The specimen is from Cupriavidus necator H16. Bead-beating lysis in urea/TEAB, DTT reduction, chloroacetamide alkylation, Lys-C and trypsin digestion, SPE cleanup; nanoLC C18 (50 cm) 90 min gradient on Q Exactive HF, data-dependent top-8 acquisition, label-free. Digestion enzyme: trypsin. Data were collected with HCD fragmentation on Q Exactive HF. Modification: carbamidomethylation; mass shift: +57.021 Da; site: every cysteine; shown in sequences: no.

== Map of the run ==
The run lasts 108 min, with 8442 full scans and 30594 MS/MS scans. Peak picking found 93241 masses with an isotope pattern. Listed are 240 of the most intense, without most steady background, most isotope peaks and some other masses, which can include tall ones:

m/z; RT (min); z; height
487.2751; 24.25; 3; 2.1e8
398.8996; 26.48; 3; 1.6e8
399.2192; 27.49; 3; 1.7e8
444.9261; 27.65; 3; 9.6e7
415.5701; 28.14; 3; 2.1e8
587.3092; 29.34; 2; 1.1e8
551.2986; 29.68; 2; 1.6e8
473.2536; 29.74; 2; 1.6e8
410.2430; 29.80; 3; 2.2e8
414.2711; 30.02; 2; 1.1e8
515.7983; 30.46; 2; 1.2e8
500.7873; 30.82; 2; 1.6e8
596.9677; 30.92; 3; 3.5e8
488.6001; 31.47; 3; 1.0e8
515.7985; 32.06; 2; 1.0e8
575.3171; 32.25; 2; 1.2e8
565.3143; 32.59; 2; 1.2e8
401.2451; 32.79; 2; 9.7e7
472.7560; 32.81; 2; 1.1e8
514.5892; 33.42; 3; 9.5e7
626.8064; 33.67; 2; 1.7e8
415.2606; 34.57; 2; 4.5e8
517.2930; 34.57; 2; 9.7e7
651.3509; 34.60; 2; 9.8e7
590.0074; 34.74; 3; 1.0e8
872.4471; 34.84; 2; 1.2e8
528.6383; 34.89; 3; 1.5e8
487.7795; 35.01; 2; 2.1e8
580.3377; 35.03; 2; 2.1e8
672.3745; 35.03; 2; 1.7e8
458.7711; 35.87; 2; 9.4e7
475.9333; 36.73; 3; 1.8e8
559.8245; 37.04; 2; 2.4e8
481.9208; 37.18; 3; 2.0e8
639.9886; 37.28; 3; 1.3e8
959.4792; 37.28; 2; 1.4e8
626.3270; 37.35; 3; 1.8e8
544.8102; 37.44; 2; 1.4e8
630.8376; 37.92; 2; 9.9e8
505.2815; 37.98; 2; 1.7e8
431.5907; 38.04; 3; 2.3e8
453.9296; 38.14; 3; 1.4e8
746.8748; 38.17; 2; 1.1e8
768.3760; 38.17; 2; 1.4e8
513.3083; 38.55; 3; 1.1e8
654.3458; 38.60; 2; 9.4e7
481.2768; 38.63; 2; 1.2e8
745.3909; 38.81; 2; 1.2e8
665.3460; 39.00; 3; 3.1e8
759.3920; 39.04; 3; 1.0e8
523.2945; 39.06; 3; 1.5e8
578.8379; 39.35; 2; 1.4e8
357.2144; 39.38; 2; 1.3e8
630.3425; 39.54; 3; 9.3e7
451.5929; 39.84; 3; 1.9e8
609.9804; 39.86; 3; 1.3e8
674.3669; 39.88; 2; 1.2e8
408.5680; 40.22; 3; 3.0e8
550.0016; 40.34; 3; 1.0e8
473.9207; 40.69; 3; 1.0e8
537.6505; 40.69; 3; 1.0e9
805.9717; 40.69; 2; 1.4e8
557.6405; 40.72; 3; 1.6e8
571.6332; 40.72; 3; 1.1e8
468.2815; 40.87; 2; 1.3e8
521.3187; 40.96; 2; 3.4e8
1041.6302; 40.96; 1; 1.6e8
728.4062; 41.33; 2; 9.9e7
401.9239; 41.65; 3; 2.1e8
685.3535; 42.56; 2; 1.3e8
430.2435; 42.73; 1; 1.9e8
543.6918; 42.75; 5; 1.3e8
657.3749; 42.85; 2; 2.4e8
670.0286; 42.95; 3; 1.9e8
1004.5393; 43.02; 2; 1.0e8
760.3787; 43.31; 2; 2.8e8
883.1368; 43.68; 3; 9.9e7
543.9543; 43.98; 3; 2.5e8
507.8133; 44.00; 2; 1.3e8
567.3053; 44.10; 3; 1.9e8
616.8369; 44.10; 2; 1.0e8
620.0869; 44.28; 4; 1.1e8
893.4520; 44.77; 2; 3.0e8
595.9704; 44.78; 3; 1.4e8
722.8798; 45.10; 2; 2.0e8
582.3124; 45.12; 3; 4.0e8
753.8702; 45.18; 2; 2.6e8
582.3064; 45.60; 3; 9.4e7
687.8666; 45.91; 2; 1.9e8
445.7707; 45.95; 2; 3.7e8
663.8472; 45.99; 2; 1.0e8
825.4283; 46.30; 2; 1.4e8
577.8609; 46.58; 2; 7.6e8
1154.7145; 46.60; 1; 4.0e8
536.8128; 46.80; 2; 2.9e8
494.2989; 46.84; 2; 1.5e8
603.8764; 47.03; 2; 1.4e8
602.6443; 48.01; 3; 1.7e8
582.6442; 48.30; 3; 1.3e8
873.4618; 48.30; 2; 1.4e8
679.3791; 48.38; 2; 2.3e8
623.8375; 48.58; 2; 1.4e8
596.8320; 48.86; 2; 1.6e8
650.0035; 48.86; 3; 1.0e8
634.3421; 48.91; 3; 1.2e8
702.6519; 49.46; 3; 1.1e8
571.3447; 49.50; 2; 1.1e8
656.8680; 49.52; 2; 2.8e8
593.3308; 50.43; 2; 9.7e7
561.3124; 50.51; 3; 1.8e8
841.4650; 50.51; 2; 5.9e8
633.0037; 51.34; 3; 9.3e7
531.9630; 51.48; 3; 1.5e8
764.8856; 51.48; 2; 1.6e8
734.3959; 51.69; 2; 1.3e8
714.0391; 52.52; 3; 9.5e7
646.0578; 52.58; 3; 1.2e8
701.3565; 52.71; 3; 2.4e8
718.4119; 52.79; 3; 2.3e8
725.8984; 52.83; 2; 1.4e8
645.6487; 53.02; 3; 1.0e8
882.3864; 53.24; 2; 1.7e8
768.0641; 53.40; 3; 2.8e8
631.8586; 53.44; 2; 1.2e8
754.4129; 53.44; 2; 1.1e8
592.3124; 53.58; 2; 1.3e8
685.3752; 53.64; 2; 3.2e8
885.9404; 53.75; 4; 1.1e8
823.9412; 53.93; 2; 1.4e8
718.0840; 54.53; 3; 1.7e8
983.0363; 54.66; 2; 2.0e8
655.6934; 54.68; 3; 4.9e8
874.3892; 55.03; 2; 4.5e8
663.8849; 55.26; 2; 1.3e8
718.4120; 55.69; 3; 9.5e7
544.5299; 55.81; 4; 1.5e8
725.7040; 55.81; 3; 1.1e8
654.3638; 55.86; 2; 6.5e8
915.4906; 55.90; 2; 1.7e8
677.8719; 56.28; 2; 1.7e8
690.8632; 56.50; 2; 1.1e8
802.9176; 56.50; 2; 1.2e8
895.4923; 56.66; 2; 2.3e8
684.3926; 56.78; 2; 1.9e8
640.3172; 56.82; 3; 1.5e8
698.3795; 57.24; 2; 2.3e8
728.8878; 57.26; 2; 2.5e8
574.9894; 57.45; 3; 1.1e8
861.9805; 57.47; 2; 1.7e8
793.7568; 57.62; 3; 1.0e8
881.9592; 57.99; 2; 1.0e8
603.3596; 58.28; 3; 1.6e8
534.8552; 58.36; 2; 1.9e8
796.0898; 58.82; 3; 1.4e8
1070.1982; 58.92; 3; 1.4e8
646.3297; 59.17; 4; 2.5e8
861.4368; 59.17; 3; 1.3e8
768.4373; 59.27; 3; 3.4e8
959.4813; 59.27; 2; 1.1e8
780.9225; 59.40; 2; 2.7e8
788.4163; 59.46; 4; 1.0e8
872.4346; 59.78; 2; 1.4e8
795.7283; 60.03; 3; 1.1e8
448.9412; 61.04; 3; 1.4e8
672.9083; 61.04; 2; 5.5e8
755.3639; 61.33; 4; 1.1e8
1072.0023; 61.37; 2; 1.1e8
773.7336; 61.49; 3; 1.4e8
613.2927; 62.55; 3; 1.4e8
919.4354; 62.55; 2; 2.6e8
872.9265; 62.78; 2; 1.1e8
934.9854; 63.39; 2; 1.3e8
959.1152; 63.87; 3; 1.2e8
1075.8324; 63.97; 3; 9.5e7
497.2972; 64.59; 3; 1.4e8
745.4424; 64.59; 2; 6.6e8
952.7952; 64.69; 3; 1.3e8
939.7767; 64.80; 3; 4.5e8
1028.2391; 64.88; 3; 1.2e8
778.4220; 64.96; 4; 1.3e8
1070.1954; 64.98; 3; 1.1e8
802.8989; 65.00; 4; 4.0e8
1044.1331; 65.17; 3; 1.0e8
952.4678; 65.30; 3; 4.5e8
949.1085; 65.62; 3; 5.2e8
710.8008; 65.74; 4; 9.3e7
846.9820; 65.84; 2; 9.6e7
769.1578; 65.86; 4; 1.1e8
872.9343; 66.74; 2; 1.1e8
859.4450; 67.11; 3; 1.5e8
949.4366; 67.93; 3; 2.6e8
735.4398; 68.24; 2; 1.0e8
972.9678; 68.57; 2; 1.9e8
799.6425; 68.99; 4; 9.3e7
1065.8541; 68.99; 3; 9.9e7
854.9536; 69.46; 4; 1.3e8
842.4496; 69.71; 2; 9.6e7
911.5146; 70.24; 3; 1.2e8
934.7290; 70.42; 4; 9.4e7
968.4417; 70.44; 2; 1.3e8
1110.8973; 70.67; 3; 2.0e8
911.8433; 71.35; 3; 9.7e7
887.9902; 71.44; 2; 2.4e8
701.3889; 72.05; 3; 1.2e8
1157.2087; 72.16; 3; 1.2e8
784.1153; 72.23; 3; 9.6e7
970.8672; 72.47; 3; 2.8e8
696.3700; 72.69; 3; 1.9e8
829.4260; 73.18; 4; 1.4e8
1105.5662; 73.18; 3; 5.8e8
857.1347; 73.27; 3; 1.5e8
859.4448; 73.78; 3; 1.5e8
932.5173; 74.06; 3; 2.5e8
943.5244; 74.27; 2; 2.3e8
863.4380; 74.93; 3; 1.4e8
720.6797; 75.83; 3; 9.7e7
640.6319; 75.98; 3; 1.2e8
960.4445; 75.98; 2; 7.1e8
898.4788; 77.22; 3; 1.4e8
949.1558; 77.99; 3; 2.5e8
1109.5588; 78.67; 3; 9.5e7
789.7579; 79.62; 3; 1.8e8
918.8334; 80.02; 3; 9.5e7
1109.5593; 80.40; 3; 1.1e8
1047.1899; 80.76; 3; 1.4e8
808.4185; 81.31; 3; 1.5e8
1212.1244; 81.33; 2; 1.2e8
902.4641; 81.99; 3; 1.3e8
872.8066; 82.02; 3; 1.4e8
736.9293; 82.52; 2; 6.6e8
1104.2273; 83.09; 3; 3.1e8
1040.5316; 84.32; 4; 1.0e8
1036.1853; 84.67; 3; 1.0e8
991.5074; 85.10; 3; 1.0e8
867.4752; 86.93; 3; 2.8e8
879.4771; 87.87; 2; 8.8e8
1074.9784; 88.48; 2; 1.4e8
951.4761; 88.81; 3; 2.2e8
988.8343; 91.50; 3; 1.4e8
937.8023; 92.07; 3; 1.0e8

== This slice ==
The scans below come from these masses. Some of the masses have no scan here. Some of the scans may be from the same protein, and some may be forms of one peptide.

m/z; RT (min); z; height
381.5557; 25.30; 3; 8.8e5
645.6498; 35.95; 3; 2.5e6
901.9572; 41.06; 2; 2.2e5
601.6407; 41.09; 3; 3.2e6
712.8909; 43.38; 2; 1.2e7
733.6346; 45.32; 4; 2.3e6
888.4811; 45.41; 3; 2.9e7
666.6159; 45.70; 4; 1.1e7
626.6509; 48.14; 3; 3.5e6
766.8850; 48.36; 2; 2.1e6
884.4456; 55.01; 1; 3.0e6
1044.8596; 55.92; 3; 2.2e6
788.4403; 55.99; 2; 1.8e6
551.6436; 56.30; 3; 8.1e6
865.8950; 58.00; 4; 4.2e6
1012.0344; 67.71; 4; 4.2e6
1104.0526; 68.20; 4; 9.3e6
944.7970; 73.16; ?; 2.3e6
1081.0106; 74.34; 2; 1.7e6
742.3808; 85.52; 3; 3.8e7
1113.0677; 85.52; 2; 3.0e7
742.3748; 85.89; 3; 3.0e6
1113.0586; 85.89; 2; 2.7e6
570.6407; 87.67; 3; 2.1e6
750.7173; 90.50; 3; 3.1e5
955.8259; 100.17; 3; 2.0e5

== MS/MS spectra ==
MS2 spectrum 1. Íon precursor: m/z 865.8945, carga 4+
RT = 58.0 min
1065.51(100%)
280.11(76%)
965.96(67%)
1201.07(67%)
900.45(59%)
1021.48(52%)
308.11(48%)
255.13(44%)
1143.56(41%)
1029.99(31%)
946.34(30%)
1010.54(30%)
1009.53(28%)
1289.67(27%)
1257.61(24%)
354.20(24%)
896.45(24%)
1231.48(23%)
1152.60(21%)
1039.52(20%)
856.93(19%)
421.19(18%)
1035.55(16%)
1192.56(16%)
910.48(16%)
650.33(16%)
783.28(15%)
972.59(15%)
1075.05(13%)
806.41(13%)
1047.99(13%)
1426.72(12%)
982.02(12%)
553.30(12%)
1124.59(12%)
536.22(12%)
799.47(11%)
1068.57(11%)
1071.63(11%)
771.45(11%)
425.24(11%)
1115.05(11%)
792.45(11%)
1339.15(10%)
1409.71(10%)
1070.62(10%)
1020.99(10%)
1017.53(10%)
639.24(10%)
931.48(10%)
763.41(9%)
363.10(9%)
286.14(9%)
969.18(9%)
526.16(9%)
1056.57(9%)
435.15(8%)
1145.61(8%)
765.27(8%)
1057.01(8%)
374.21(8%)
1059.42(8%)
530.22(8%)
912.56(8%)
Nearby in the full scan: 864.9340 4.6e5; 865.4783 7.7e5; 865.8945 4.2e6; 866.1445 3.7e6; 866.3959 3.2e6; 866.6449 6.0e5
Assignments: 374.21 = y3+ +QAR, 650.33 = y5+ +FE, 763.41 = y6+ +L, 910.48 = y7+ +F, 1039.52 = y8+ +E, 1152.60 = y9+ +L, 1289.67 = y10+ +H, 1426.72 = y11+ +H, 806.41 = y13++ +GQ, 856.93 = y14++ +T, 900.45 = y15++ +S, 965.96 = y16++ +M, 1029.99 = y17++ +Q, 1065.51 = y18++ +A, 1115.05 = y19++ +V, 1143.56 = y20++ +G, 1201.07 = y21++ +D, 1257.61 = y22++ +I, 1339.15 = y23++ +Y, 308.11 = b2+ +CF, 421.19 = b3+ +I, 536.22 = b4+ +D, 783.28 = b6+ +SC, 946.34 = b7+ +Y, 1059.42 = b8+ +I, 1231.48 = b10+ +DG, 1020.99 = y17-H2O++, 1021.48 = y17-NH3++, 1057.01 = y18-NH3++, 1192.56 = y21-NH3++, 765.27 = b6-H2O+, 280.11 = a2+, 286.14 = int(IDG), 363.10 = int(DSC), 526.16 = int(DSCY)
Match: CFIDSCYIDGVAQMSTGQHHLEFLFEQAR with an M+1 precursor
ID confidence: 99%

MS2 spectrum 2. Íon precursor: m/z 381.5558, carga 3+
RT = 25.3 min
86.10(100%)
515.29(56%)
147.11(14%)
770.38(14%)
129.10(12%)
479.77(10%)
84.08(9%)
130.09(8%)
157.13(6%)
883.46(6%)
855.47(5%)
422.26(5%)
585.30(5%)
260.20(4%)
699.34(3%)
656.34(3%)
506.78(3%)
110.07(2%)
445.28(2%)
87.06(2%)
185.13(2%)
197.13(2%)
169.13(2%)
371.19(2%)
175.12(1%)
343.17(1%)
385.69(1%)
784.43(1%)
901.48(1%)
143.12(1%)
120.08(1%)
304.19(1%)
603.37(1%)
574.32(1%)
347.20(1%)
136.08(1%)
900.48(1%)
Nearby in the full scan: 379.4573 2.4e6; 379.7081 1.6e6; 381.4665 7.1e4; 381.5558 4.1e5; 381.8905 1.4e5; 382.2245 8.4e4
Assignments: 147.11 = y1+ +K, 260.20 = y2+ +L, 445.28 = y4+ +AN, 574.32 = y5+ +E, 422.26 = y7++ +RI, 479.77 = y8++ +D, 515.29 = y9++ +A, 185.13 = b2+ +IA, 883.46 = b8+, 129.10 = y1-H2O+, 130.09 = y1-NH3+, 506.78 = y9-NH3++, 157.13 = a2+, 855.47 = a8+, 343.17 = int(ADR), 84.08 = immonium K-NH3, 86.10 = immonium L/I, 87.06 = immonium N
Match: IADRIEANLK
ID confidence: 99%

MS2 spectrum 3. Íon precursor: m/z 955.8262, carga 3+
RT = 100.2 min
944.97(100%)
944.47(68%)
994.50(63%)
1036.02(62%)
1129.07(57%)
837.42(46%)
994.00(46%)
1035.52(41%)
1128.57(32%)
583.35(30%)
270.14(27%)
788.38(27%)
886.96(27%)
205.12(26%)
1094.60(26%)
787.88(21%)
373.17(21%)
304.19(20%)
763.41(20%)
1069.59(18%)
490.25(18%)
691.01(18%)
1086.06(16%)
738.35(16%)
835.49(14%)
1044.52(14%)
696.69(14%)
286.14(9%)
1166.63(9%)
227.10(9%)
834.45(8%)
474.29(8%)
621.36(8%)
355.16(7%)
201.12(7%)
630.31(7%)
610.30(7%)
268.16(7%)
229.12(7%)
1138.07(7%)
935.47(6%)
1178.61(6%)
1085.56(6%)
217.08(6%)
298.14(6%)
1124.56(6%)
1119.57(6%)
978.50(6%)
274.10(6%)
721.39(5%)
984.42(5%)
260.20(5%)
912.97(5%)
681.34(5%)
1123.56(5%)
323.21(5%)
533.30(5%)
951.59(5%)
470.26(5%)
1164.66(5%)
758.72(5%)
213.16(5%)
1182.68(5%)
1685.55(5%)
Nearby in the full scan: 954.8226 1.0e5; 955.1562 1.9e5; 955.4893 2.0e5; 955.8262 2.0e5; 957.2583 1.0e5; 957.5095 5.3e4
Assignments: no ion series assigned
Match: not identified

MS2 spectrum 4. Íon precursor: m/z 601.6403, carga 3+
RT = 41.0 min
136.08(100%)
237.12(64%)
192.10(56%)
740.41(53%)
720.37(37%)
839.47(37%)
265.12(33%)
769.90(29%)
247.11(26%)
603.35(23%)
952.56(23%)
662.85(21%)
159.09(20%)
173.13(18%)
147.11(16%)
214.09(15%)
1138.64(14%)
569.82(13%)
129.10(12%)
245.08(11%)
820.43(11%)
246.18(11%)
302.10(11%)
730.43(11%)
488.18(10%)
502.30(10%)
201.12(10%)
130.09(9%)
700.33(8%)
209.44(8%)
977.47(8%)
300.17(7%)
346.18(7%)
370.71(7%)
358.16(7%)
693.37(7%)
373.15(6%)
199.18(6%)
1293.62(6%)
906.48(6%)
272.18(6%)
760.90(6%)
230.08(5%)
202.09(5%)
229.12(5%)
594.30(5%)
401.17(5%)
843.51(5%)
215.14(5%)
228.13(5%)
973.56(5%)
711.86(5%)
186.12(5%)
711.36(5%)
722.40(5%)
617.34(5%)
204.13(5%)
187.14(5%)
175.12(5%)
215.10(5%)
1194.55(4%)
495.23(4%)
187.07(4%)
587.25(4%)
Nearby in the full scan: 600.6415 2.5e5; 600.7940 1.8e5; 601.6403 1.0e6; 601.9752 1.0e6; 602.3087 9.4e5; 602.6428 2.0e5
Assignments: 147.11 = y1+ +K, 246.18 = y2+ +V, 502.30 = y5+ +GAQ, 603.35 = y6+ +T, 740.41 = y7+ +H, 370.71 = y7++, 839.47 = y8+ +V, 952.56 = y9+ +L, 1138.64 = y10+ +W, 569.82 = y10++, 662.85 = y12++ +GE, 720.37 = y13++ +D, 769.90 = y14++ +V, 820.43 = y15++ +T, 265.12 = b2+ +YT, 129.10 = y1-H2O+, 130.09 = y1-NH3+, 722.40 = y7-H2O+, 711.36 = y13-H2O++, 760.90 = y14-H2O++, 247.11 = b2-H2O+, 346.18 = b3-H2O+, 237.12 = a2+, 173.13 = int(TV-CO), 187.07 = int(GE), 201.12 = int(TV), 215.10 = int(VD), 228.13 = int(QV), 272.18 = int(WL-CO), 300.17 = int(WL), 302.10 = int(DGE), 373.15 = int(GEW), 401.17 = int(VDGE), 488.18 = int(DGEW), 136.08 = immonium Y, 159.09 = immonium W, 711.86 = y13-H2O++ M+1
Match: YTVDGEWLVHTGAQVK
ID confidence: 99%

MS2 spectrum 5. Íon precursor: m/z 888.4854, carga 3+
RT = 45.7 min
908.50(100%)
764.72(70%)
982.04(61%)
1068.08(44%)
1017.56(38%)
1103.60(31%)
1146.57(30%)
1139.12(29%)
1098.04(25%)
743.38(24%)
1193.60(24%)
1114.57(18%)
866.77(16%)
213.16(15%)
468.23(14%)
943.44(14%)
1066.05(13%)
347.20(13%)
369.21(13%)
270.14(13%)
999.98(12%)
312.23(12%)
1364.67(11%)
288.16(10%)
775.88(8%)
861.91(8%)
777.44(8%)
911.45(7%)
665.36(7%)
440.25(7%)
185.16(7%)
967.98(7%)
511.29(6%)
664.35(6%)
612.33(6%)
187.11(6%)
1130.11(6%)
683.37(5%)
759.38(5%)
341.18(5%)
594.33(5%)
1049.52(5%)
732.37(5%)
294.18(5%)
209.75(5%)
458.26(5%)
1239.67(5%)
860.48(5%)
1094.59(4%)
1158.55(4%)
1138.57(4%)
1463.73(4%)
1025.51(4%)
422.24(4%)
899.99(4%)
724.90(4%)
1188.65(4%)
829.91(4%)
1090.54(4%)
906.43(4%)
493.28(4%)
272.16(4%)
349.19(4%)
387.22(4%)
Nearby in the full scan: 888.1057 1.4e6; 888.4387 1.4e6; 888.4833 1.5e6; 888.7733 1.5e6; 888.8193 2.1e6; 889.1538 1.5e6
Assignments: 777.44 = y7+, 908.50 = y17++, 982.04 = y18++ +F, 1017.56 = y19++ +A, 1068.08 = y20++ +T, 1103.60 = y21++ +A, 1139.12 = y22++ +A, 1188.65 = y23++ +V, 187.11 = b2+ +SV, 288.16 = b3+ +T, 387.22 = b4+ +V, 458.26 = b5+ +A, 899.99 = y17-NH3++, 1094.59 = y21-H2O++, 1130.11 = y22-H2O++, 270.14 = b3-H2O+, 369.21 = b4-H2O+, 440.25 = b5-H2O+, 511.29 = b6-H2O+, 612.33 = b7-H2O+, 683.37 = b8-H2O+, 272.16 = int(TVA)
Match: SVTVAATAFPSALPAAQFRPHGLTPR
ID confidence: 90%
Another precursor seems to contribute: VLVVGNPANTNAYIAMK, 2+, precursor 887.98. Ions: 213.16 = b2+, 312.23 = b3+, 349.19 = y3+, 1025.51 = y9+, 1193.60 = y11+, 1364.67 = y13+, 1463.73 = y14+

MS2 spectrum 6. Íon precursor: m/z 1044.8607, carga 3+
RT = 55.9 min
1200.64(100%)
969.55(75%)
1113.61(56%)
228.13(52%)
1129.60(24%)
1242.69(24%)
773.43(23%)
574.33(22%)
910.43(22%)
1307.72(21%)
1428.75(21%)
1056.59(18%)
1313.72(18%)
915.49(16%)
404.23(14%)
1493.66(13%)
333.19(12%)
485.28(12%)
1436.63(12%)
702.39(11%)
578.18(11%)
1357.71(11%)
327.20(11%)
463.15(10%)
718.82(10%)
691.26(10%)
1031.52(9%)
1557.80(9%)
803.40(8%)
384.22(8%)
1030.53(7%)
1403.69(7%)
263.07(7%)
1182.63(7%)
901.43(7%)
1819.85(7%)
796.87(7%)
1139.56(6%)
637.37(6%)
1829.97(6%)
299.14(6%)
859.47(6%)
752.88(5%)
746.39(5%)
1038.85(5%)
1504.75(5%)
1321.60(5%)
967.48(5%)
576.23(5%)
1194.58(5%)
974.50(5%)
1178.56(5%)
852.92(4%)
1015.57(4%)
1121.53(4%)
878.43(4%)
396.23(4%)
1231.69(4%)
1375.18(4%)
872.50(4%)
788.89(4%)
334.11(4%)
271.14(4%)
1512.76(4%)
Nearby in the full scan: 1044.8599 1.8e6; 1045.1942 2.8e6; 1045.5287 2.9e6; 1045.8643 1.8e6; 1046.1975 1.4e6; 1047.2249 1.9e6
Assignments: 333.19 = y2+ +WK, 404.23 = y3+ +A, 574.33 = y5+ +GL, 702.39 = y6+ +Q, 773.43 = y7+ +A, 872.50 = y8+ +V, 969.55 = y9+ +P, 485.28 = y9++, 1056.59 = y10+ +S, 1113.61 = y11+ +G, 1200.64 = y12+ +S, 1313.72 = y13+ +I, 1428.75 = y14+ +D, 1557.80 = y15+ +E, 1375.18 = y26++, 1403.69 = y27++ +G, 228.13 = b2+ +LN, 327.20 = b3+ +V, 384.22 = b4+ +G, 1030.53 = b10+, 1129.60 = b11+ +V, 1242.69 = b12+ +I, 1357.71 = b13+ +D, 1504.75 = b14+ +M[+15.9949], 752.88 = b14++, 852.92 = b16++ +AE, 1819.85 = b17+ +D, 910.43 = b17++, 1182.63 = y12-H2O+, 901.43 = b17-H2O++, 263.07 = int(DM[+15.9949]), 271.14 = int(NVG), 334.11 = int(DM[+15.9949]A), 396.23 = int(PVAQ), 463.15 = int(DM[+15.9949]AE)
Match: LNVGPPDSHLVIDM[+15.9949]AEDISGSPVAQGLAWK
ID confidence: 99%

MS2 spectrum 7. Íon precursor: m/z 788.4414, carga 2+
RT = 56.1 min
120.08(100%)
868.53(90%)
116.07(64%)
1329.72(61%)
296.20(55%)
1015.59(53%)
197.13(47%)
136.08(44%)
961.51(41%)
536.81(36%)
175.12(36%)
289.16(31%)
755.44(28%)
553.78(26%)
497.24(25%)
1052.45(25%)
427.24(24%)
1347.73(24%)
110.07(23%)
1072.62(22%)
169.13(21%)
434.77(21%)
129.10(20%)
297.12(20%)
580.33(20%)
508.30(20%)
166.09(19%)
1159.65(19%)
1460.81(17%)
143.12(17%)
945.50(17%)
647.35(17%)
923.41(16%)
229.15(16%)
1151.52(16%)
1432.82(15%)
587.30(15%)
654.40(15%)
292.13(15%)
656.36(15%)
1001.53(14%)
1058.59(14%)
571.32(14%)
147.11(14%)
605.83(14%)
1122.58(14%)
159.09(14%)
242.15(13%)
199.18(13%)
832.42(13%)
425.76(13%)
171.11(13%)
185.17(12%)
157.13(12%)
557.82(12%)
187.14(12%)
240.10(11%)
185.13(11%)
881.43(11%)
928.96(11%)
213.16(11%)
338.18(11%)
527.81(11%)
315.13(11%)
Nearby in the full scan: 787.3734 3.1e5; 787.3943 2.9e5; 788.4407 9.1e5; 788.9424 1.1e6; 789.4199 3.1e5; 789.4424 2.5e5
Assignments: 116.07 = y1+ +P, 229.15 = y2+ +I, 213.16 = b2+ +VI, 654.40 = b6+, 755.44 = b7+ +T, 868.53 = b8+ +L, 434.77 = b8++, 1015.59 = b9+ +F, 508.30 = b9++, 1072.62 = b10+ +G, 536.81 = b10++, 1159.65 = b11+ +S, 580.33 = b11++, 1347.73 = b13+ +ST, 1460.81 = b14+ +I, 425.76 = b8-H2O++, 527.81 = b10-H2O++, 571.32 = b11-H2O++, 1329.72 = b13-H2O+, 185.17 = a2+, 1432.82 = a14+, 143.12 = int(VA-CO), 171.11 = int(VA), 292.13 = int(FGS), 120.08 = immonium F
Match: VIRDVATLFGSSTIP
ID confidence: 99%

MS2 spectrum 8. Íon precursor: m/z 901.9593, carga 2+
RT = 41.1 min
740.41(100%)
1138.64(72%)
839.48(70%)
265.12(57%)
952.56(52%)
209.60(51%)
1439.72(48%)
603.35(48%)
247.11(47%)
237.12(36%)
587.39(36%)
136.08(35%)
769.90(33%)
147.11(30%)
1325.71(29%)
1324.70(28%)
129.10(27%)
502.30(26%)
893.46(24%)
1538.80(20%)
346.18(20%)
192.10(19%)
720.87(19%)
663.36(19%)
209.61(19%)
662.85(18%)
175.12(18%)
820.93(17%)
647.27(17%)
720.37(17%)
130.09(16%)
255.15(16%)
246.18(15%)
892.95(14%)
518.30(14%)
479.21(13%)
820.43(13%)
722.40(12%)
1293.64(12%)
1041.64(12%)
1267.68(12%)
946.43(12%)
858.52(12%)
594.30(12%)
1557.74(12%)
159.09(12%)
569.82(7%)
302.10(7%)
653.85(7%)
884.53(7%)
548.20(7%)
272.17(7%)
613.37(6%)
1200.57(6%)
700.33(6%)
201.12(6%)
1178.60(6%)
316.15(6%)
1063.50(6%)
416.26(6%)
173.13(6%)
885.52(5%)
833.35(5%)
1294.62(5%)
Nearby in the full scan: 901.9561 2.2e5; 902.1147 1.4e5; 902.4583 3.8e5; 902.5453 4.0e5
The same neutral mass as scan 4, at another charge and at about the same time. The peaks in common include scan 4's y8+, y9+, y10+, y10++, y12++, y13++, y14++ and y15++.
Assignments: 147.11 = y1+ +K, 246.18 = y2+ +V, 502.30 = y5+ +GAQ, 603.35 = y6+ +T, 740.41 = y7+ +H, 839.48 = y8+ +V, 952.56 = y9+ +L, 1138.64 = y10+ +W, 569.82 = y10++, 1267.68 = y11+ +E, 1324.70 = y12+ +G, 662.85 = y12++, 1439.72 = y13+ +D, 720.37 = y13++, 1538.80 = y14+ +V, 769.90 = y14++, 820.43 = y15++ +T, 265.12 = b2+ +YT, 479.21 = b4+ +VD, 1063.50 = b9+, 1200.57 = b10+ +H, 1557.74 = b14+, 129.10 = y1-H2O+, 130.09 = y1-NH3+, 722.40 = y7-H2O+, 653.85 = y12-H2O++, 247.11 = b2-H2O+, 346.18 = b3-H2O+, 647.27 = b6-H2O+, 833.35 = b7-H2O+, 946.43 = b8-H2O+, 237.12 = a2+, 892.95 = precursor-H2O++, 173.13 = int(TV-CO), 201.12 = int(TV), 302.10 = int(DGE), 316.15 = int(TVD), 136.08 = immonium Y, 159.09 = immonium W, 663.36 = y12++ M+1, 720.87 = y13++ M+1, 820.93 = y15++ M+1, 1325.71 = y12+ M+1
Match: YTVDGEWLVHTGAQVK
ID confidence: 99%

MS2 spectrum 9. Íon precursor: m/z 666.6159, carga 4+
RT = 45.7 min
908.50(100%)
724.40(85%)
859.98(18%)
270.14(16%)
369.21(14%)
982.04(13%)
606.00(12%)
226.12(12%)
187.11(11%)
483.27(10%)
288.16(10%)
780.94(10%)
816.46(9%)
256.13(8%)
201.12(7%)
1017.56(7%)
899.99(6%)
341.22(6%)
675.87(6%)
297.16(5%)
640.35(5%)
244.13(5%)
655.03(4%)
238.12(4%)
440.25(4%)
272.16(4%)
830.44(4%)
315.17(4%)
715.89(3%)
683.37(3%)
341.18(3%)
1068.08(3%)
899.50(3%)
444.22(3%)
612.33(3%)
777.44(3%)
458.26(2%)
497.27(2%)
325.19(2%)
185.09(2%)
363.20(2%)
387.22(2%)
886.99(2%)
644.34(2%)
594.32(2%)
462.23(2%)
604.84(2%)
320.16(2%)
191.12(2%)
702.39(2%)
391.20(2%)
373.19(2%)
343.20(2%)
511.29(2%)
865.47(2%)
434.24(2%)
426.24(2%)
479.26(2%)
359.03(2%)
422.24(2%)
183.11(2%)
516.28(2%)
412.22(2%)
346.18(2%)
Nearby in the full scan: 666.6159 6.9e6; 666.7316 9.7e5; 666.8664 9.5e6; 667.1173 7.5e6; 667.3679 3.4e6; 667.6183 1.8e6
The same neutral mass as scan 5, at another charge and at about the same time. Recurring here: that scan's b3+, b4+, b5+, y7+, y17++, y18++, y19++ and y20++.
Assignments: 777.44 = y7+, 604.84 = y10++ +QFR, 640.35 = y11++ +A, 675.87 = y12++ +A, 724.40 = y13++ +P, 483.27 = y13+++, 780.94 = y14++ +L, 816.46 = y15++ +A, 859.98 = y16++ +S, 908.50 = y17++ +P, 606.00 = y17+++, 982.04 = y18++ +F, 655.03 = y18+++, 1017.56 = y19++ +A, 1068.08 = y20++ +T, 187.11 = b2+ +SV, 288.16 = b3+ +T, 387.22 = b4+ +V, 458.26 = b5+ +A, 715.89 = y13-NH3++, 899.50 = y17-H2O++, 899.99 = y17-NH3++, 270.14 = b3-H2O+, 369.21 = b4-H2O+, 440.25 = b5-H2O+, 511.29 = b6-H2O+, 612.33 = b7-H2O+, 683.37 = b8-H2O+, 183.11 = int(VT-H2O), 185.09 = int(PS), 201.12 = int(VT), 226.12 = int(AAT-H2O), 238.12 = int(PSA-H2O), 244.13 = int(AAT), 256.13 = int(PSA), 272.16 = int(TVA), 315.17 = int(AATA), 320.16 = int(TAF), 343.20 = int(TVAA), 391.20 = int(ATAF)
Match: SVTVAATAFPSALPAAQFRPHGLTPR
ID confidence: 99%

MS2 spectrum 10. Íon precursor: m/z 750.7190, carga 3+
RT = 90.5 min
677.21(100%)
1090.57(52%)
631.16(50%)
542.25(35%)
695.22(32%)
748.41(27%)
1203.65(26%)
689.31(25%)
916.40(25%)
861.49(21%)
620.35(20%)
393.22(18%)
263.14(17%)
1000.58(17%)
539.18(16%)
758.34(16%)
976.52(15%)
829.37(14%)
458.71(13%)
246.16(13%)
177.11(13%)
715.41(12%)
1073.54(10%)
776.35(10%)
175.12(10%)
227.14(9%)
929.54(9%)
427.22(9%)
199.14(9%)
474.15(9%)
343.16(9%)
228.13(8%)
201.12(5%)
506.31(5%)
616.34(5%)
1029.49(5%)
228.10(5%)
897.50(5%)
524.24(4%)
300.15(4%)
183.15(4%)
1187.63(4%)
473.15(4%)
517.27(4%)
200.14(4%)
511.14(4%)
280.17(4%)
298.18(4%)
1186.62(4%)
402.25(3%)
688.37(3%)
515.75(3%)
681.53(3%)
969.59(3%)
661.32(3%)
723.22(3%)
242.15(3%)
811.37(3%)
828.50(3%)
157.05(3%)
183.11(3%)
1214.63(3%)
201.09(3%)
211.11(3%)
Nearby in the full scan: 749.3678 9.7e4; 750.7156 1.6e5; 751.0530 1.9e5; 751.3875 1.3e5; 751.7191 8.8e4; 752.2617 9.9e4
Assignments: 175.12 = y1+ +R, 246.16 = y2+ +A, 393.22 = y3+ +F, 506.31 = y4+ +L, 620.35 = y5+ +N, 748.41 = y6+ +Q, 861.49 = y7+ +L, 976.52 = y8+ +D, 1090.57 = y9+ +N, 1203.65 = y10+ +L, 227.14 = b2+ +[+26.0157]-LS, 298.18 = b3+ +A, 427.22 = b4+ +E, 542.25 = b5+ +D, 689.31 = b6+ +F, 776.35 = b7+ +S, 1073.54 = y9-NH3+, 1186.62 = y10-NH3+, 280.17 = b3-H2O+, 524.24 = b5-H2O+, 758.34 = b7-H2O+, 829.37 = b8-H2O+, 916.40 = b9-H2O+, 1029.49 = b10-H2O+, 199.14 = a2+, 661.32 = a6+, 183.11 = int(SI-H2O), 200.14 = int(LN-CO), 201.09 = int(AE), 201.12 = int(SI), 228.13 = int(LN), 242.15 = int(LQ), 343.16 = int(LND), 1187.63 = y10-NH3+ M+1
Match: [+26.0157]-LSAEDFSASILNDLQNLFAR
ID confidence: 85%
Could also be: none of these (prob. 15%)

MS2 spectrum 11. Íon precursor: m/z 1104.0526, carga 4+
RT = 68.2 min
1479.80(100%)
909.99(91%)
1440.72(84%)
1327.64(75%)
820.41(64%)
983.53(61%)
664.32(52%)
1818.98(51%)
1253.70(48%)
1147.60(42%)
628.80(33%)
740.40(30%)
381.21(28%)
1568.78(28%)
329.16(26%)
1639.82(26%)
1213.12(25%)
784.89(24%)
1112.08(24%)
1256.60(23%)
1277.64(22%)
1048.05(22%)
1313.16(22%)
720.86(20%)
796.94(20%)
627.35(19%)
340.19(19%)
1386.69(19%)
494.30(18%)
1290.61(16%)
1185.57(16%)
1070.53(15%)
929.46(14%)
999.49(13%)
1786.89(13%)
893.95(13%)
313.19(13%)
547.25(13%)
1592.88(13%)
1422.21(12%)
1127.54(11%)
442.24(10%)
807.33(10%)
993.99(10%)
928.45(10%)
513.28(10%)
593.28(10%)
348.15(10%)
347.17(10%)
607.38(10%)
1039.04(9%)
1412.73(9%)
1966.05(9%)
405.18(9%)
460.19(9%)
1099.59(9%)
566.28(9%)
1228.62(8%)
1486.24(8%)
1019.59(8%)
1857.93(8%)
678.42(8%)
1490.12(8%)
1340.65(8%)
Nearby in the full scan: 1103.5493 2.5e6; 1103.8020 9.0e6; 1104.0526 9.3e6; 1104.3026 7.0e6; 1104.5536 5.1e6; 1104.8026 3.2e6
Assignments: 381.21 = y3+ +YAK, 494.30 = y4+ +L, 607.38 = y5+ +L, 678.42 = y6+ +A, 1019.59 = y9+ +NNL, 1253.70 = y11+ +PH, 627.35 = y11++, 1479.80 = y13+ +PE, 740.40 = y13++, 1592.88 = y14+ +L, 796.94 = y14++, 1818.98 = y16+ +PE, 909.99 = y16++, 1966.05 = y17+ +F, 983.53 = y17++, 1048.05 = y18++ +E, 1112.08 = y19++ +Q, 1147.60 = y20++ +A, 1213.12 = y21++ +M, 1277.64 = y22++ +E, 1313.16 = y23++ +A, 1386.69 = y24++ +F, 1422.21 = y25++ +A, 1486.24 = y26++ +Q, 1228.62 = y33+++, 329.16 = b3+ +AWA, 442.24 = b4+ +L, 513.28 = b5+ +A, 1070.53 = b10+, 1185.57 = b11+ +D, 593.28 = b11++, 1256.60 = b12+ +A, 628.80 = b12++, 1327.64 = b13+ +A, 664.32 = b13++, 1440.72 = b14+ +I, 720.86 = b14++, 1568.78 = b15+ +Q, 784.89 = b15++, 1639.82 = b16+ +A, 820.41 = b16++, 1786.89 = b17+ +F, 893.95 = b17++, 1857.93 = b18+ +A, 929.46 = b18++, 993.99 = b19++ +E, 1039.04 = y18-H2O++, 1412.73 = a14+, 313.19 = int(LAQ), 340.19 = int(PEL), 347.17 = int(QAF), 348.15 = int(FAE), 405.18 = int(QEF), 460.19 = int(EMAQ), 566.28 = int(PELPE)
Match: AWALAQSGREDAAIQAFAEMAQEFPELPEPHNNLALLYAK with an M+2 precursor
ID confidence: 99%

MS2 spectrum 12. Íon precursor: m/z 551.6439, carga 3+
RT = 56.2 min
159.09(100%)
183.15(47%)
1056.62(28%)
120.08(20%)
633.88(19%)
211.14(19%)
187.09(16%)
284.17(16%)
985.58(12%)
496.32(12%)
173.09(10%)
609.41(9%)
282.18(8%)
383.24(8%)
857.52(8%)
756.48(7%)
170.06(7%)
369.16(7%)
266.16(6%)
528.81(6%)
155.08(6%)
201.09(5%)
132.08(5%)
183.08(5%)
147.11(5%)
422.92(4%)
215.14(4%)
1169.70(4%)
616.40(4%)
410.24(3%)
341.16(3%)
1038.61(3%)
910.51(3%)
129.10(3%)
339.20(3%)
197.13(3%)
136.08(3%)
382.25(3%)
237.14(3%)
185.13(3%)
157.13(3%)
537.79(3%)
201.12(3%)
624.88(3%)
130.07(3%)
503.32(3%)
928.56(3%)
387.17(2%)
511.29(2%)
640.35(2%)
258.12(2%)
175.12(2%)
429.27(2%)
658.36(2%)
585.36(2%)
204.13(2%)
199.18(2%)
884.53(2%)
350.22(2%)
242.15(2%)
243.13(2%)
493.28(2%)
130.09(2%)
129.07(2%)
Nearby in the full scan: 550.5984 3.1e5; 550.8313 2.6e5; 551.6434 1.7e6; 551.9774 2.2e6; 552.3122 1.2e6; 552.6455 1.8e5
Assignments: 147.11 = y1+ +K, 284.17 = y2+ +H, 383.24 = y3+ +V, 496.32 = y4+ +L, 609.41 = y5+ +I, 756.48 = y6+ +F, 857.52 = y7+ +T, 429.27 = y7++, 928.56 = y8+ +A, 985.58 = y9+ +G, 1056.62 = y10+ +A, 528.81 = y10++, 1169.70 = y11+ +I, 585.36 = y11++, 633.88 = y12++ +P, 422.92 = y12+++, 201.09 = b2+ +EA, 387.17 = b3+ +W, 129.10 = y1-H2O+, 130.09 = y1-NH3+, 266.16 = y2-H2O+, 1038.61 = y10-H2O+, 624.88 = y12-H2O++, 183.08 = b2-H2O+, 369.16 = b3-H2O+, 173.09 = a2+, 129.07 = int(AG), 157.13 = int(IA-CO), 183.15 = int(PI-CO), 185.13 = int(IA), 211.14 = int(PI), 237.14 = int(VH), 242.15 = int(IAG), 258.12 = int(AW), 282.18 = int(PIA), 339.20 = int(PIAG), 350.22 = int(LVH), 410.24 = int(PIAGA), 511.29 = int(PIAGAT), 120.08 = immonium F, 159.09 = immonium W
Match: EAWPIAGATFILVHK
ID confidence: 99%

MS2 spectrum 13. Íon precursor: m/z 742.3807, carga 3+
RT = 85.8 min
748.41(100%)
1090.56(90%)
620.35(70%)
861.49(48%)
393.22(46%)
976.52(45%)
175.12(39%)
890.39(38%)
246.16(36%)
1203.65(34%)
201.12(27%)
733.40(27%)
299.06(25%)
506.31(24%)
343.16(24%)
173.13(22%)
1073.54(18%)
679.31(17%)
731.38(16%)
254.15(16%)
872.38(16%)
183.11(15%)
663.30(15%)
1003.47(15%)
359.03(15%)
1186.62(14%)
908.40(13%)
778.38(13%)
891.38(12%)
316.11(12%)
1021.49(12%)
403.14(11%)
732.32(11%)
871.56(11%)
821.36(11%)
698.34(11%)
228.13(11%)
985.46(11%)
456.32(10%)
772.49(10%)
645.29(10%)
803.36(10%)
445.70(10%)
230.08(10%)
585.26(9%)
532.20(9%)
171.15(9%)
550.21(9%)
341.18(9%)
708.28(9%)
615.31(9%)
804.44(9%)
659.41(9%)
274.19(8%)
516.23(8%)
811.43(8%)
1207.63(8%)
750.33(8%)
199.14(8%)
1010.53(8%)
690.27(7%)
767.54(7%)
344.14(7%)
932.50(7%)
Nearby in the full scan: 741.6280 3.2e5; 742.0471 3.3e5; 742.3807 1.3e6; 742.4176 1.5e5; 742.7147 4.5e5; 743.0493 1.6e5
Assignments: 175.12 = y1+ +R, 246.16 = y2+ +A, 393.22 = y3+ +F, 506.31 = y4+ +L, 620.35 = y5+ +N, 748.41 = y6+ +Q, 861.49 = y7+ +L, 976.52 = y8+ +D, 1090.56 = y9+ +N, 1203.65 = y10+ +L, 201.12 = b2+ +LS, 516.23 = b5+ +AED, 663.30 = b6+ +F, 750.33 = b7+ +S, 821.36 = b8+ +A, 908.40 = b9+ +S, 1021.49 = b10+ +I, 731.38 = y6-NH3+, 1073.54 = y9-NH3+, 1186.62 = y10-NH3+, 183.11 = b2-H2O+, 254.15 = b3-H2O+, 645.29 = b6-H2O+, 732.32 = b7-H2O+, 803.36 = b8-H2O+, 890.39 = b9-H2O+, 1003.47 = b10-H2O+, 173.13 = a2+, 228.13 = int(LN), 230.08 = int(ND), 316.11 = int(AED), 343.16 = int(LND), 403.14 = int(SAED)
Match: LSAEDFSASILNDLQNLFAR with an M+1 precursor
ID confidence: 99%

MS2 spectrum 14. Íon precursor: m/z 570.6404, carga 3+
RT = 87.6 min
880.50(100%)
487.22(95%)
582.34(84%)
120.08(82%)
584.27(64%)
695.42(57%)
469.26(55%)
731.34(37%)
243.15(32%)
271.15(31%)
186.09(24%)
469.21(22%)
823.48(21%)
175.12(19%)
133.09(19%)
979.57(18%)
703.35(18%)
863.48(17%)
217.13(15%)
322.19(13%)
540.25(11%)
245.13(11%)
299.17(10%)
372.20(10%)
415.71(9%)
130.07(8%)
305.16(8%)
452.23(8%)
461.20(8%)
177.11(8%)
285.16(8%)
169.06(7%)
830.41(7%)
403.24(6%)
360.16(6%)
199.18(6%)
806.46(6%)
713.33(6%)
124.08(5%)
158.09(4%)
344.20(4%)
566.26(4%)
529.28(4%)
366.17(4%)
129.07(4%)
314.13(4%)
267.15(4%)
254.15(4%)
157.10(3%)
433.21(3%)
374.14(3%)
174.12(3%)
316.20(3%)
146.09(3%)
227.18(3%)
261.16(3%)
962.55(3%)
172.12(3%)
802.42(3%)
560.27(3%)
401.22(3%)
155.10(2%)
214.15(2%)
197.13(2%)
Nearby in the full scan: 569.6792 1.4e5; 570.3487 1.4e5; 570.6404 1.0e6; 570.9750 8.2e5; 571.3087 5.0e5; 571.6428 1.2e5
Assignments: no ion series assigned
Match: unassigned

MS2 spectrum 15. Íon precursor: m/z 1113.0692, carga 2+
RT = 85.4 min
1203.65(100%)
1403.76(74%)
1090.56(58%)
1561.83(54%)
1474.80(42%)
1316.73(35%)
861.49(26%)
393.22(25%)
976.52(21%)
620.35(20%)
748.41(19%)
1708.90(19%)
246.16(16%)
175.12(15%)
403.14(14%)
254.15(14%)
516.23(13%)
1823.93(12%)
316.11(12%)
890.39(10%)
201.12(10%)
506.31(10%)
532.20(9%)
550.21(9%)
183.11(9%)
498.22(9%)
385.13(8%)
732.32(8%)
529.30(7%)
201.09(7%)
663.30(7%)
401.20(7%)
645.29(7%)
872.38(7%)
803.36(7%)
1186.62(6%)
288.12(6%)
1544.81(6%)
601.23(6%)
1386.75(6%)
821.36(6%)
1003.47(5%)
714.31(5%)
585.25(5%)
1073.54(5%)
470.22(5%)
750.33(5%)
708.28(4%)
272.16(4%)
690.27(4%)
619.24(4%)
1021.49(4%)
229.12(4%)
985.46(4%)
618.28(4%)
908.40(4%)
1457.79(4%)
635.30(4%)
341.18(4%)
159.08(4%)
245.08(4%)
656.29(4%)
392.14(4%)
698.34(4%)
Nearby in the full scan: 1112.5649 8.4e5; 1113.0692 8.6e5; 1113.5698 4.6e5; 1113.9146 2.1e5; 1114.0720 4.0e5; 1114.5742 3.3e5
Assignments: 175.12 = y1+ +R, 246.16 = y2+ +A, 393.22 = y3+ +F, 506.31 = y4+ +L, 620.35 = y5+ +N, 748.41 = y6+ +Q, 861.49 = y7+ +L, 976.52 = y8+ +D, 1090.56 = y9+ +N, 1203.65 = y10+ +L, 1316.73 = y11+ +I, 1403.76 = y12+ +S, 1474.80 = y13+ +A, 1561.83 = y14+ +S, 1708.90 = y15+ +F, 1823.93 = y16+ +D, 201.12 = b2+ +LS, 272.16 = b3+ +A, 401.20 = b4+ +E, 516.23 = b5+ +D, 663.30 = b6+ +F, 750.33 = b7+ +S, 821.36 = b8+ +A, 908.40 = b9+ +S, 1021.49 = b10+ +I, 1073.54 = y9-NH3+, 1186.62 = y10-NH3+, 1457.79 = y13-NH3+, 1544.81 = y14-NH3+, 183.11 = b2-H2O+, 254.15 = b3-H2O+, 498.22 = b5-H2O+, 645.29 = b6-H2O+, 732.32 = b7-H2O+, 803.36 = b8-H2O+, 890.39 = b9-H2O+, 1003.47 = b10-H2O+, 635.30 = a6+, 159.08 = int(SA), 201.09 = int(AE), 229.12 = int(DL), 245.08 = int(ED), 288.12 = int(SAE), 316.11 = int(AED), 392.14 = int(EDF), 403.14 = int(SAED)
Match: LSAEDFSASILNDLQNLFAR with an M+1 precursor
ID confidence: 99%

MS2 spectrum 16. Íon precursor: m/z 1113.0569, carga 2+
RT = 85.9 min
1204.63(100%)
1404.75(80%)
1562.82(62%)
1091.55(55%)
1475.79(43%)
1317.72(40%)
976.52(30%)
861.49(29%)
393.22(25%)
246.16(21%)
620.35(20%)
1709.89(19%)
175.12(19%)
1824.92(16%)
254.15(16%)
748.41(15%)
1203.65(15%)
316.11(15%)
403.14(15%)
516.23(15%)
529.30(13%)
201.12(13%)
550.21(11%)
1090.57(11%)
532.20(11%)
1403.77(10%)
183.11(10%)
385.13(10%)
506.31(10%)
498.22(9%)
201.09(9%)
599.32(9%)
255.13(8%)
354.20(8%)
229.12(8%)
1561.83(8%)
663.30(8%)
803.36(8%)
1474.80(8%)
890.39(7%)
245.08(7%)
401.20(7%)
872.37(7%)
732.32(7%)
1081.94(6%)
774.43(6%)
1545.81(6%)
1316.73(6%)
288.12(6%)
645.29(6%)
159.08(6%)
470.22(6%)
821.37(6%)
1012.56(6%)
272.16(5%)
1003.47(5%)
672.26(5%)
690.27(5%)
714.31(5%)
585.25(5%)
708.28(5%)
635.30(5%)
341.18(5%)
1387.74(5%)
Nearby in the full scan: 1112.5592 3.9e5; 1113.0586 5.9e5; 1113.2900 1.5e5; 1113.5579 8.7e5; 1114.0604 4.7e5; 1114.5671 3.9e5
Against scan 10, this peptide measures about 25.04 Da lighter. The peaks in common include scan 10's y1+, y2+, y3+, y4+, y5+, y6+, y7+ and y8+.
Assignments: 175.12 = y1+ +R, 246.16 = y2+ +A, 393.22 = y3+ +F, 506.31 = y4+ +L, 620.35 = y5+ +N, 748.41 = y6+ +Q, 861.49 = y7+ +L, 976.52 = y8+ +D, 1091.55 = y9+ +N[+0.9840], 1204.63 = y10+ +L, 1317.72 = y11+ +I, 1404.75 = y12+ +S, 1475.79 = y13+ +A, 1562.82 = y14+ +S, 1709.89 = y15+ +F, 1824.92 = y16+ +D, 201.12 = b2+ +LS, 272.16 = b3+ +A, 401.20 = b4+ +E, 516.23 = b5+ +D, 663.30 = b6+ +F, 821.37 = b8+ +SA, 183.11 = b2-H2O+, 254.15 = b3-H2O+, 498.22 = b5-H2O+, 645.29 = b6-H2O+, 732.32 = b7-H2O+, 803.36 = b8-H2O+, 890.39 = b9-H2O+, 1003.47 = b10-H2O+, 635.30 = a6+, 159.08 = int(SA), 201.09 = int(AE), 229.12 = int(LN[+0.9840]), 245.08 = int(ED), 288.12 = int(SAE), 316.11 = int(AED), 403.14 = int(SAED)
Match: LSAEDFSASILN[+0.9840]DLQNLFAR
ID confidence: 99%

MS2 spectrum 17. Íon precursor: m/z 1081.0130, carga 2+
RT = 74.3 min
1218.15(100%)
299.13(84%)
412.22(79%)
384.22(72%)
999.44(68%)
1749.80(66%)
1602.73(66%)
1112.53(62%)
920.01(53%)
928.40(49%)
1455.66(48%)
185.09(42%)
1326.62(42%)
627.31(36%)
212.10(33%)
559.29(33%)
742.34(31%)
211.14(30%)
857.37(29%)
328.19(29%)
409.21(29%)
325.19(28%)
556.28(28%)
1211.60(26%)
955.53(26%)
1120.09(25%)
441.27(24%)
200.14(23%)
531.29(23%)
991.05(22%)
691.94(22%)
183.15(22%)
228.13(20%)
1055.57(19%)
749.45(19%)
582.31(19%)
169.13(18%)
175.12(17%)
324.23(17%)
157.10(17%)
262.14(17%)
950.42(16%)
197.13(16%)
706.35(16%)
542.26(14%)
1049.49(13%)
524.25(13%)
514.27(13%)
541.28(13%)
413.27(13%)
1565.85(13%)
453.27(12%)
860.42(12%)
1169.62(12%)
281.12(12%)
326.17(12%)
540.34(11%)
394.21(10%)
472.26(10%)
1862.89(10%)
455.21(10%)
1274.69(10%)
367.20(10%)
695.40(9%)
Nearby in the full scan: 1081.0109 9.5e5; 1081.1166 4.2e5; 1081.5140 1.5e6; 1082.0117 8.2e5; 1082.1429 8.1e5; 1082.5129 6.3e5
Assignments: 262.14 = y2+ +DK, 409.21 = y3+ +F, 556.28 = y4+ +F, 627.31 = y5+ +A, 742.34 = y6+ +D, 857.37 = y7+ +D, 928.40 = y8+ +A, 999.44 = y9+ +A, 1112.53 = y10+ +L, 1211.60 = y11+ +V, 1326.62 = y12+ +D, 1455.66 = y13+ +E, 1602.73 = y14+ +F, 1749.80 = y15+ +F, 1862.89 = y16+ +I, 185.09 = b2+ +SP, 299.13 = b3+ +N, 412.22 = b4+ +I, 559.29 = b5+ +F, 706.35 = b6+ +F, 950.42 = b8+ +ED, 1049.49 = b9+ +V, 281.12 = b3-H2O+, 394.21 = b4-H2O+, 541.28 = b5-H2O+, 542.26 = b5-NH3+, 157.10 = a2+, 384.22 = a4+, 531.29 = a5+, 200.14 = int(NI-CO), 212.10 = int(PN), 228.13 = int(NI), 325.19 = int(PNI), 328.19 = int(DVL), 472.26 = int(PNIF)
Match: SPNIFFEDVLAADDAFFDK
ID confidence: 99%

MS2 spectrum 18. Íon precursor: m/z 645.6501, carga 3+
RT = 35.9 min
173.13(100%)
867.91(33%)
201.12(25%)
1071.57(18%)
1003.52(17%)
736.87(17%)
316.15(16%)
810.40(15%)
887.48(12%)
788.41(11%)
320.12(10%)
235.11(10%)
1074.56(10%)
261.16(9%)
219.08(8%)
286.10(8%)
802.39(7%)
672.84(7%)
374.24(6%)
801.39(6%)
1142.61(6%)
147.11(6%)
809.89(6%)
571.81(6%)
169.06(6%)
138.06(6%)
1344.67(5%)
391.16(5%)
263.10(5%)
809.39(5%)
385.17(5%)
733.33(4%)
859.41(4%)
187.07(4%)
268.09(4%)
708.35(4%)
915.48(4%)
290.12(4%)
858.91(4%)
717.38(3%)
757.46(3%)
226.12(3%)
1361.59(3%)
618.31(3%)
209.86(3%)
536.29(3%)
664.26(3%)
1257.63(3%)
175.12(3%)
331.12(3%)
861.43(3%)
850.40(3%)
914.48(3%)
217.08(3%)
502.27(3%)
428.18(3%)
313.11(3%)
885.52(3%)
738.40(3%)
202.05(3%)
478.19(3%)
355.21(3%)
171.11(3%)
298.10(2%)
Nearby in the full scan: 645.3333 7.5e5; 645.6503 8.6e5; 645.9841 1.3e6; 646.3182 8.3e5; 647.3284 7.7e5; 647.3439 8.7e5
Assignments: 147.11 = y1+ +K, 261.16 = y2+ +N, 374.24 = y3+ +L, 618.31 = y5+ +ED, 733.33 = y6+ +D, 861.43 = y7+ +K, 1071.57 = y9+ +PL, 536.29 = y9++, 1142.61 = y10+ +A, 571.81 = y10++, 1257.63 = y11+ +D, 1344.67 = y12+ +S, 672.84 = y12++, 708.35 = y13++ +A, 736.87 = y14++ +G, 810.40 = y15++ +F, 867.91 = y16++ +D, 201.12 = b2+ +TV, 316.15 = b3+ +D, 801.39 = y15-H2O++, 858.91 = y16-H2O++, 859.41 = y16-NH3++, 173.13 = a2+, 187.07 = int(DA), 235.11 = int(DF-CO), 263.10 = int(DF), 320.12 = int(DFG), 331.12 = int(GASD), 391.16 = int(DFGA)
Match: TVDFGASDAPLKDEDLNK
ID confidence: 99%

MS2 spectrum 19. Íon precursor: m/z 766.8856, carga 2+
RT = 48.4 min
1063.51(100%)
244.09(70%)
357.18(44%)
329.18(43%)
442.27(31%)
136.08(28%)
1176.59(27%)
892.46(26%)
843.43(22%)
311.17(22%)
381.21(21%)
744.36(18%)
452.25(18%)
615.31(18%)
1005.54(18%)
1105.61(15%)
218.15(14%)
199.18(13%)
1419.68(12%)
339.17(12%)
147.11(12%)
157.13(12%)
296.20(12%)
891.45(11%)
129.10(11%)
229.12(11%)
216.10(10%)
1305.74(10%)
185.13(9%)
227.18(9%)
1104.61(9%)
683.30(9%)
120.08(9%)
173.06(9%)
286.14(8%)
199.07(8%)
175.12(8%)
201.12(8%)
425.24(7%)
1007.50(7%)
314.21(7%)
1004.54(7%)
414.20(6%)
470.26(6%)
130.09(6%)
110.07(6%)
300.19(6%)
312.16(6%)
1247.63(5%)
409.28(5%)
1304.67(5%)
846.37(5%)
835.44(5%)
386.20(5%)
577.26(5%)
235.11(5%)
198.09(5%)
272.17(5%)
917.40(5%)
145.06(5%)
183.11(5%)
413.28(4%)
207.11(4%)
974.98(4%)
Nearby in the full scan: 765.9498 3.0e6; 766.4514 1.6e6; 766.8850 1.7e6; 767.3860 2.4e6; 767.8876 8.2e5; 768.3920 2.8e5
Assignments: 147.11 = y1+ +K, 218.15 = y2+ +A, 381.21 = y3+ +Y, 452.25 = y4+ +A, 615.31 = y5+ +Y, 744.36 = y6+ +E, 843.43 = y7+ +V, 1063.51 = y9+ +GY, 1176.59 = y10+ +I, 1247.63 = y11+ +A, 1419.68 = y13+ +N[+0.9840]G, 229.12 = b2+ +LN[+0.9840], 286.14 = b3+ +G, 357.18 = b4+ +A, 470.26 = b5+ +I, 129.10 = y1-H2O+, 130.09 = y1-NH3+, 339.17 = b4-H2O+, 201.12 = a2+, 329.18 = a4+, 442.27 = a5+, 145.06 = int(N[+0.9840]G-CO), 157.13 = int(AI-CO), 173.06 = int(N[+0.9840]G), 185.13 = int(AI), 207.11 = int(YA-CO), 235.11 = int(YA), 244.09 = int(N[+0.9840]GA), 136.08 = immonium Y
Match: LN[+0.9840]GAIGYVEYAYAK
ID confidence: 99%

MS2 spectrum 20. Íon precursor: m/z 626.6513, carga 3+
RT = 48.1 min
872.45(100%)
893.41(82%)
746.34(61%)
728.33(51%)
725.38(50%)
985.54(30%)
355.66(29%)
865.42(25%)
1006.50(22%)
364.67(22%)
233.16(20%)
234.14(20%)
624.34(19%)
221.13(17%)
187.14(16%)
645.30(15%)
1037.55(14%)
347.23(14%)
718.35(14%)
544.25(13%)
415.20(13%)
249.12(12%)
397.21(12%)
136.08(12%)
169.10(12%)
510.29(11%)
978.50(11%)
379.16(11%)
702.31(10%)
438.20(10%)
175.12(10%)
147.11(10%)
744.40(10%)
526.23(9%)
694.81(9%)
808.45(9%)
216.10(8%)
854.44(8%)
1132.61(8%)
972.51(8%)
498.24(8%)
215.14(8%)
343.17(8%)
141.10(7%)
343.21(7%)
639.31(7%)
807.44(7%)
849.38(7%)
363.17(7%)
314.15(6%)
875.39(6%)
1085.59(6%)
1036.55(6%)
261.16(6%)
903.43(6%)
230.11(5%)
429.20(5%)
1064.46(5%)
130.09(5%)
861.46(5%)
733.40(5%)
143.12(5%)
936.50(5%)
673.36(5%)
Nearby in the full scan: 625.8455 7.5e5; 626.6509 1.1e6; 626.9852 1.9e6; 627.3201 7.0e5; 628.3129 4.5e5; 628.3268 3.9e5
Assignments: 147.11 = y1+ +K, 234.14 = y2+ +S, 347.23 = y3+ +L, 510.29 = y4+ +Y, 624.34 = y5+ +N, 725.38 = y6+ +T, 872.45 = y7+ +F, 985.54 = y8+ +I, 1132.61 = y9+ +F, 343.17 = b3+ +RAD, 544.25 = b6+ +GSG, 645.30 = b7+ +T, 746.34 = b8+ +T, 893.41 = b9+ +F, 1006.50 = b10+ +I, 130.09 = y1-NH3+, 854.44 = y7-H2O+, 314.15 = b7-H2O++, 728.33 = b8-H2O+, 364.67 = b8-H2O++, 438.20 = b9-H2O++, 718.35 = a8+, 865.42 = a9+, 978.50 = a10+, 216.10 = int(TN), 221.13 = int(TF-CO), 233.16 = int(FI-CO), 249.12 = int(TF), 261.16 = int(FI), 363.17 = int(FTN), 379.16 = int(TNY), 526.23 = int(FTNY), 136.08 = immonium Y
Match: RADGSGTTFIFTNYLSK
ID confidence: 99%

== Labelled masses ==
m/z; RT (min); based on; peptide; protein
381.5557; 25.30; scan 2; IADRIEANLK; acoD
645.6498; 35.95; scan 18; TVDFGASDAPLKDEDLNK; pstS
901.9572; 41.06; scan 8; YTVDGEWLVHTGAQVK; Beta protein (Q0KFQ8)
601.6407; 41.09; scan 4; YTVDGEWLVHTGAQVK; Beta protein (Q0KFQ8)
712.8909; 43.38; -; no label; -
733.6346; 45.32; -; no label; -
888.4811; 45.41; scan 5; SVTVAATAFPSALPAAQFRPHGLTPR; Beta protein (Q0KFQ8)
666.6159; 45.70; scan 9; SVTVAATAFPSALPAAQFRPHGLTPR; Beta protein (Q0KFQ8)
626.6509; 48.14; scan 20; RADGSGTTFIFTNYLSK; pstS
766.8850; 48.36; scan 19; LN[+0.9840]GAIGYVEYAYAK; pstS
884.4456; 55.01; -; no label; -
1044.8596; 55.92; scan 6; LNVGPPDSHLVIDM[+15.9949]AEDISGSPVAQGLAWK; Beta protein (Q0KFQ8)
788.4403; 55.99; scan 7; VIRDVATLFGSSTIP; Beta protein (Q0KFQ8)
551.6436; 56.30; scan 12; EAWPIAGATFILVHK; pstS
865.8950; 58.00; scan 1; CFIDSCYIDGVAQMSTGQHHLEFLFEQAR with an M+1 precursor; Beta protein (Q0KFQ8)
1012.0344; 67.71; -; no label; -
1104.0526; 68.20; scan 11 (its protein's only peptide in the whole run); AWALAQSGREDAAIQAFAEMAQEFPELPEPHNNLALLYAK with an M+2 precursor; TPR repeat (Q0KCB0) (rests on one peptide)
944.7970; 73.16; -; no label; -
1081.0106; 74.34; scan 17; SPNIFFEDVLAADDAFFDK; acoD
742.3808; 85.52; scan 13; LSAEDFSASILNDLQNLFAR with an M+1 precursor; Beta protein (Q0KFQ8)
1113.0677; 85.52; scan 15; LSAEDFSASILNDLQNLFAR with an M+1 precursor; Beta protein (Q0KFQ8)
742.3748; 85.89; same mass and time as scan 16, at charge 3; LSAEDFSASILN[+0.9840]DLQNLFAR; Beta protein (Q0KFQ8)
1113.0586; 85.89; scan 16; LSAEDFSASILN[+0.9840]DLQNLFAR; Beta protein (Q0KFQ8)
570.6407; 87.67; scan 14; no label; -
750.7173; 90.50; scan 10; [+26.0157]-LSAEDFSASILNDLQNLFAR; Beta protein (Q0KFQ8)
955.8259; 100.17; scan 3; no label; -

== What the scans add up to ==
- Scans 1, 4, 5, 6, 7, 8, 9, 10, 13, 15 and 16: 6 peptides of Beta protein (H16_A0011, Q0KFQ8). These scans cover residues 120-148, 185-234, 248-273, 320-335 and 397-411 of its 411 residues.
- Scans 2 and 17: 2 peptides of Acetaldehyde dehydrogenase 2 (acoD, P46368). These scans cover residues 87-96 and 267-285 of its 506 residues.
- Scans 12, 18, 19 and 20: 4 peptides of Phosphate-binding protein PstS (pstS, Q0K8Y8). These scans cover residues 70-87, 156-172, 209-222 and 270-284 of its 343 residues.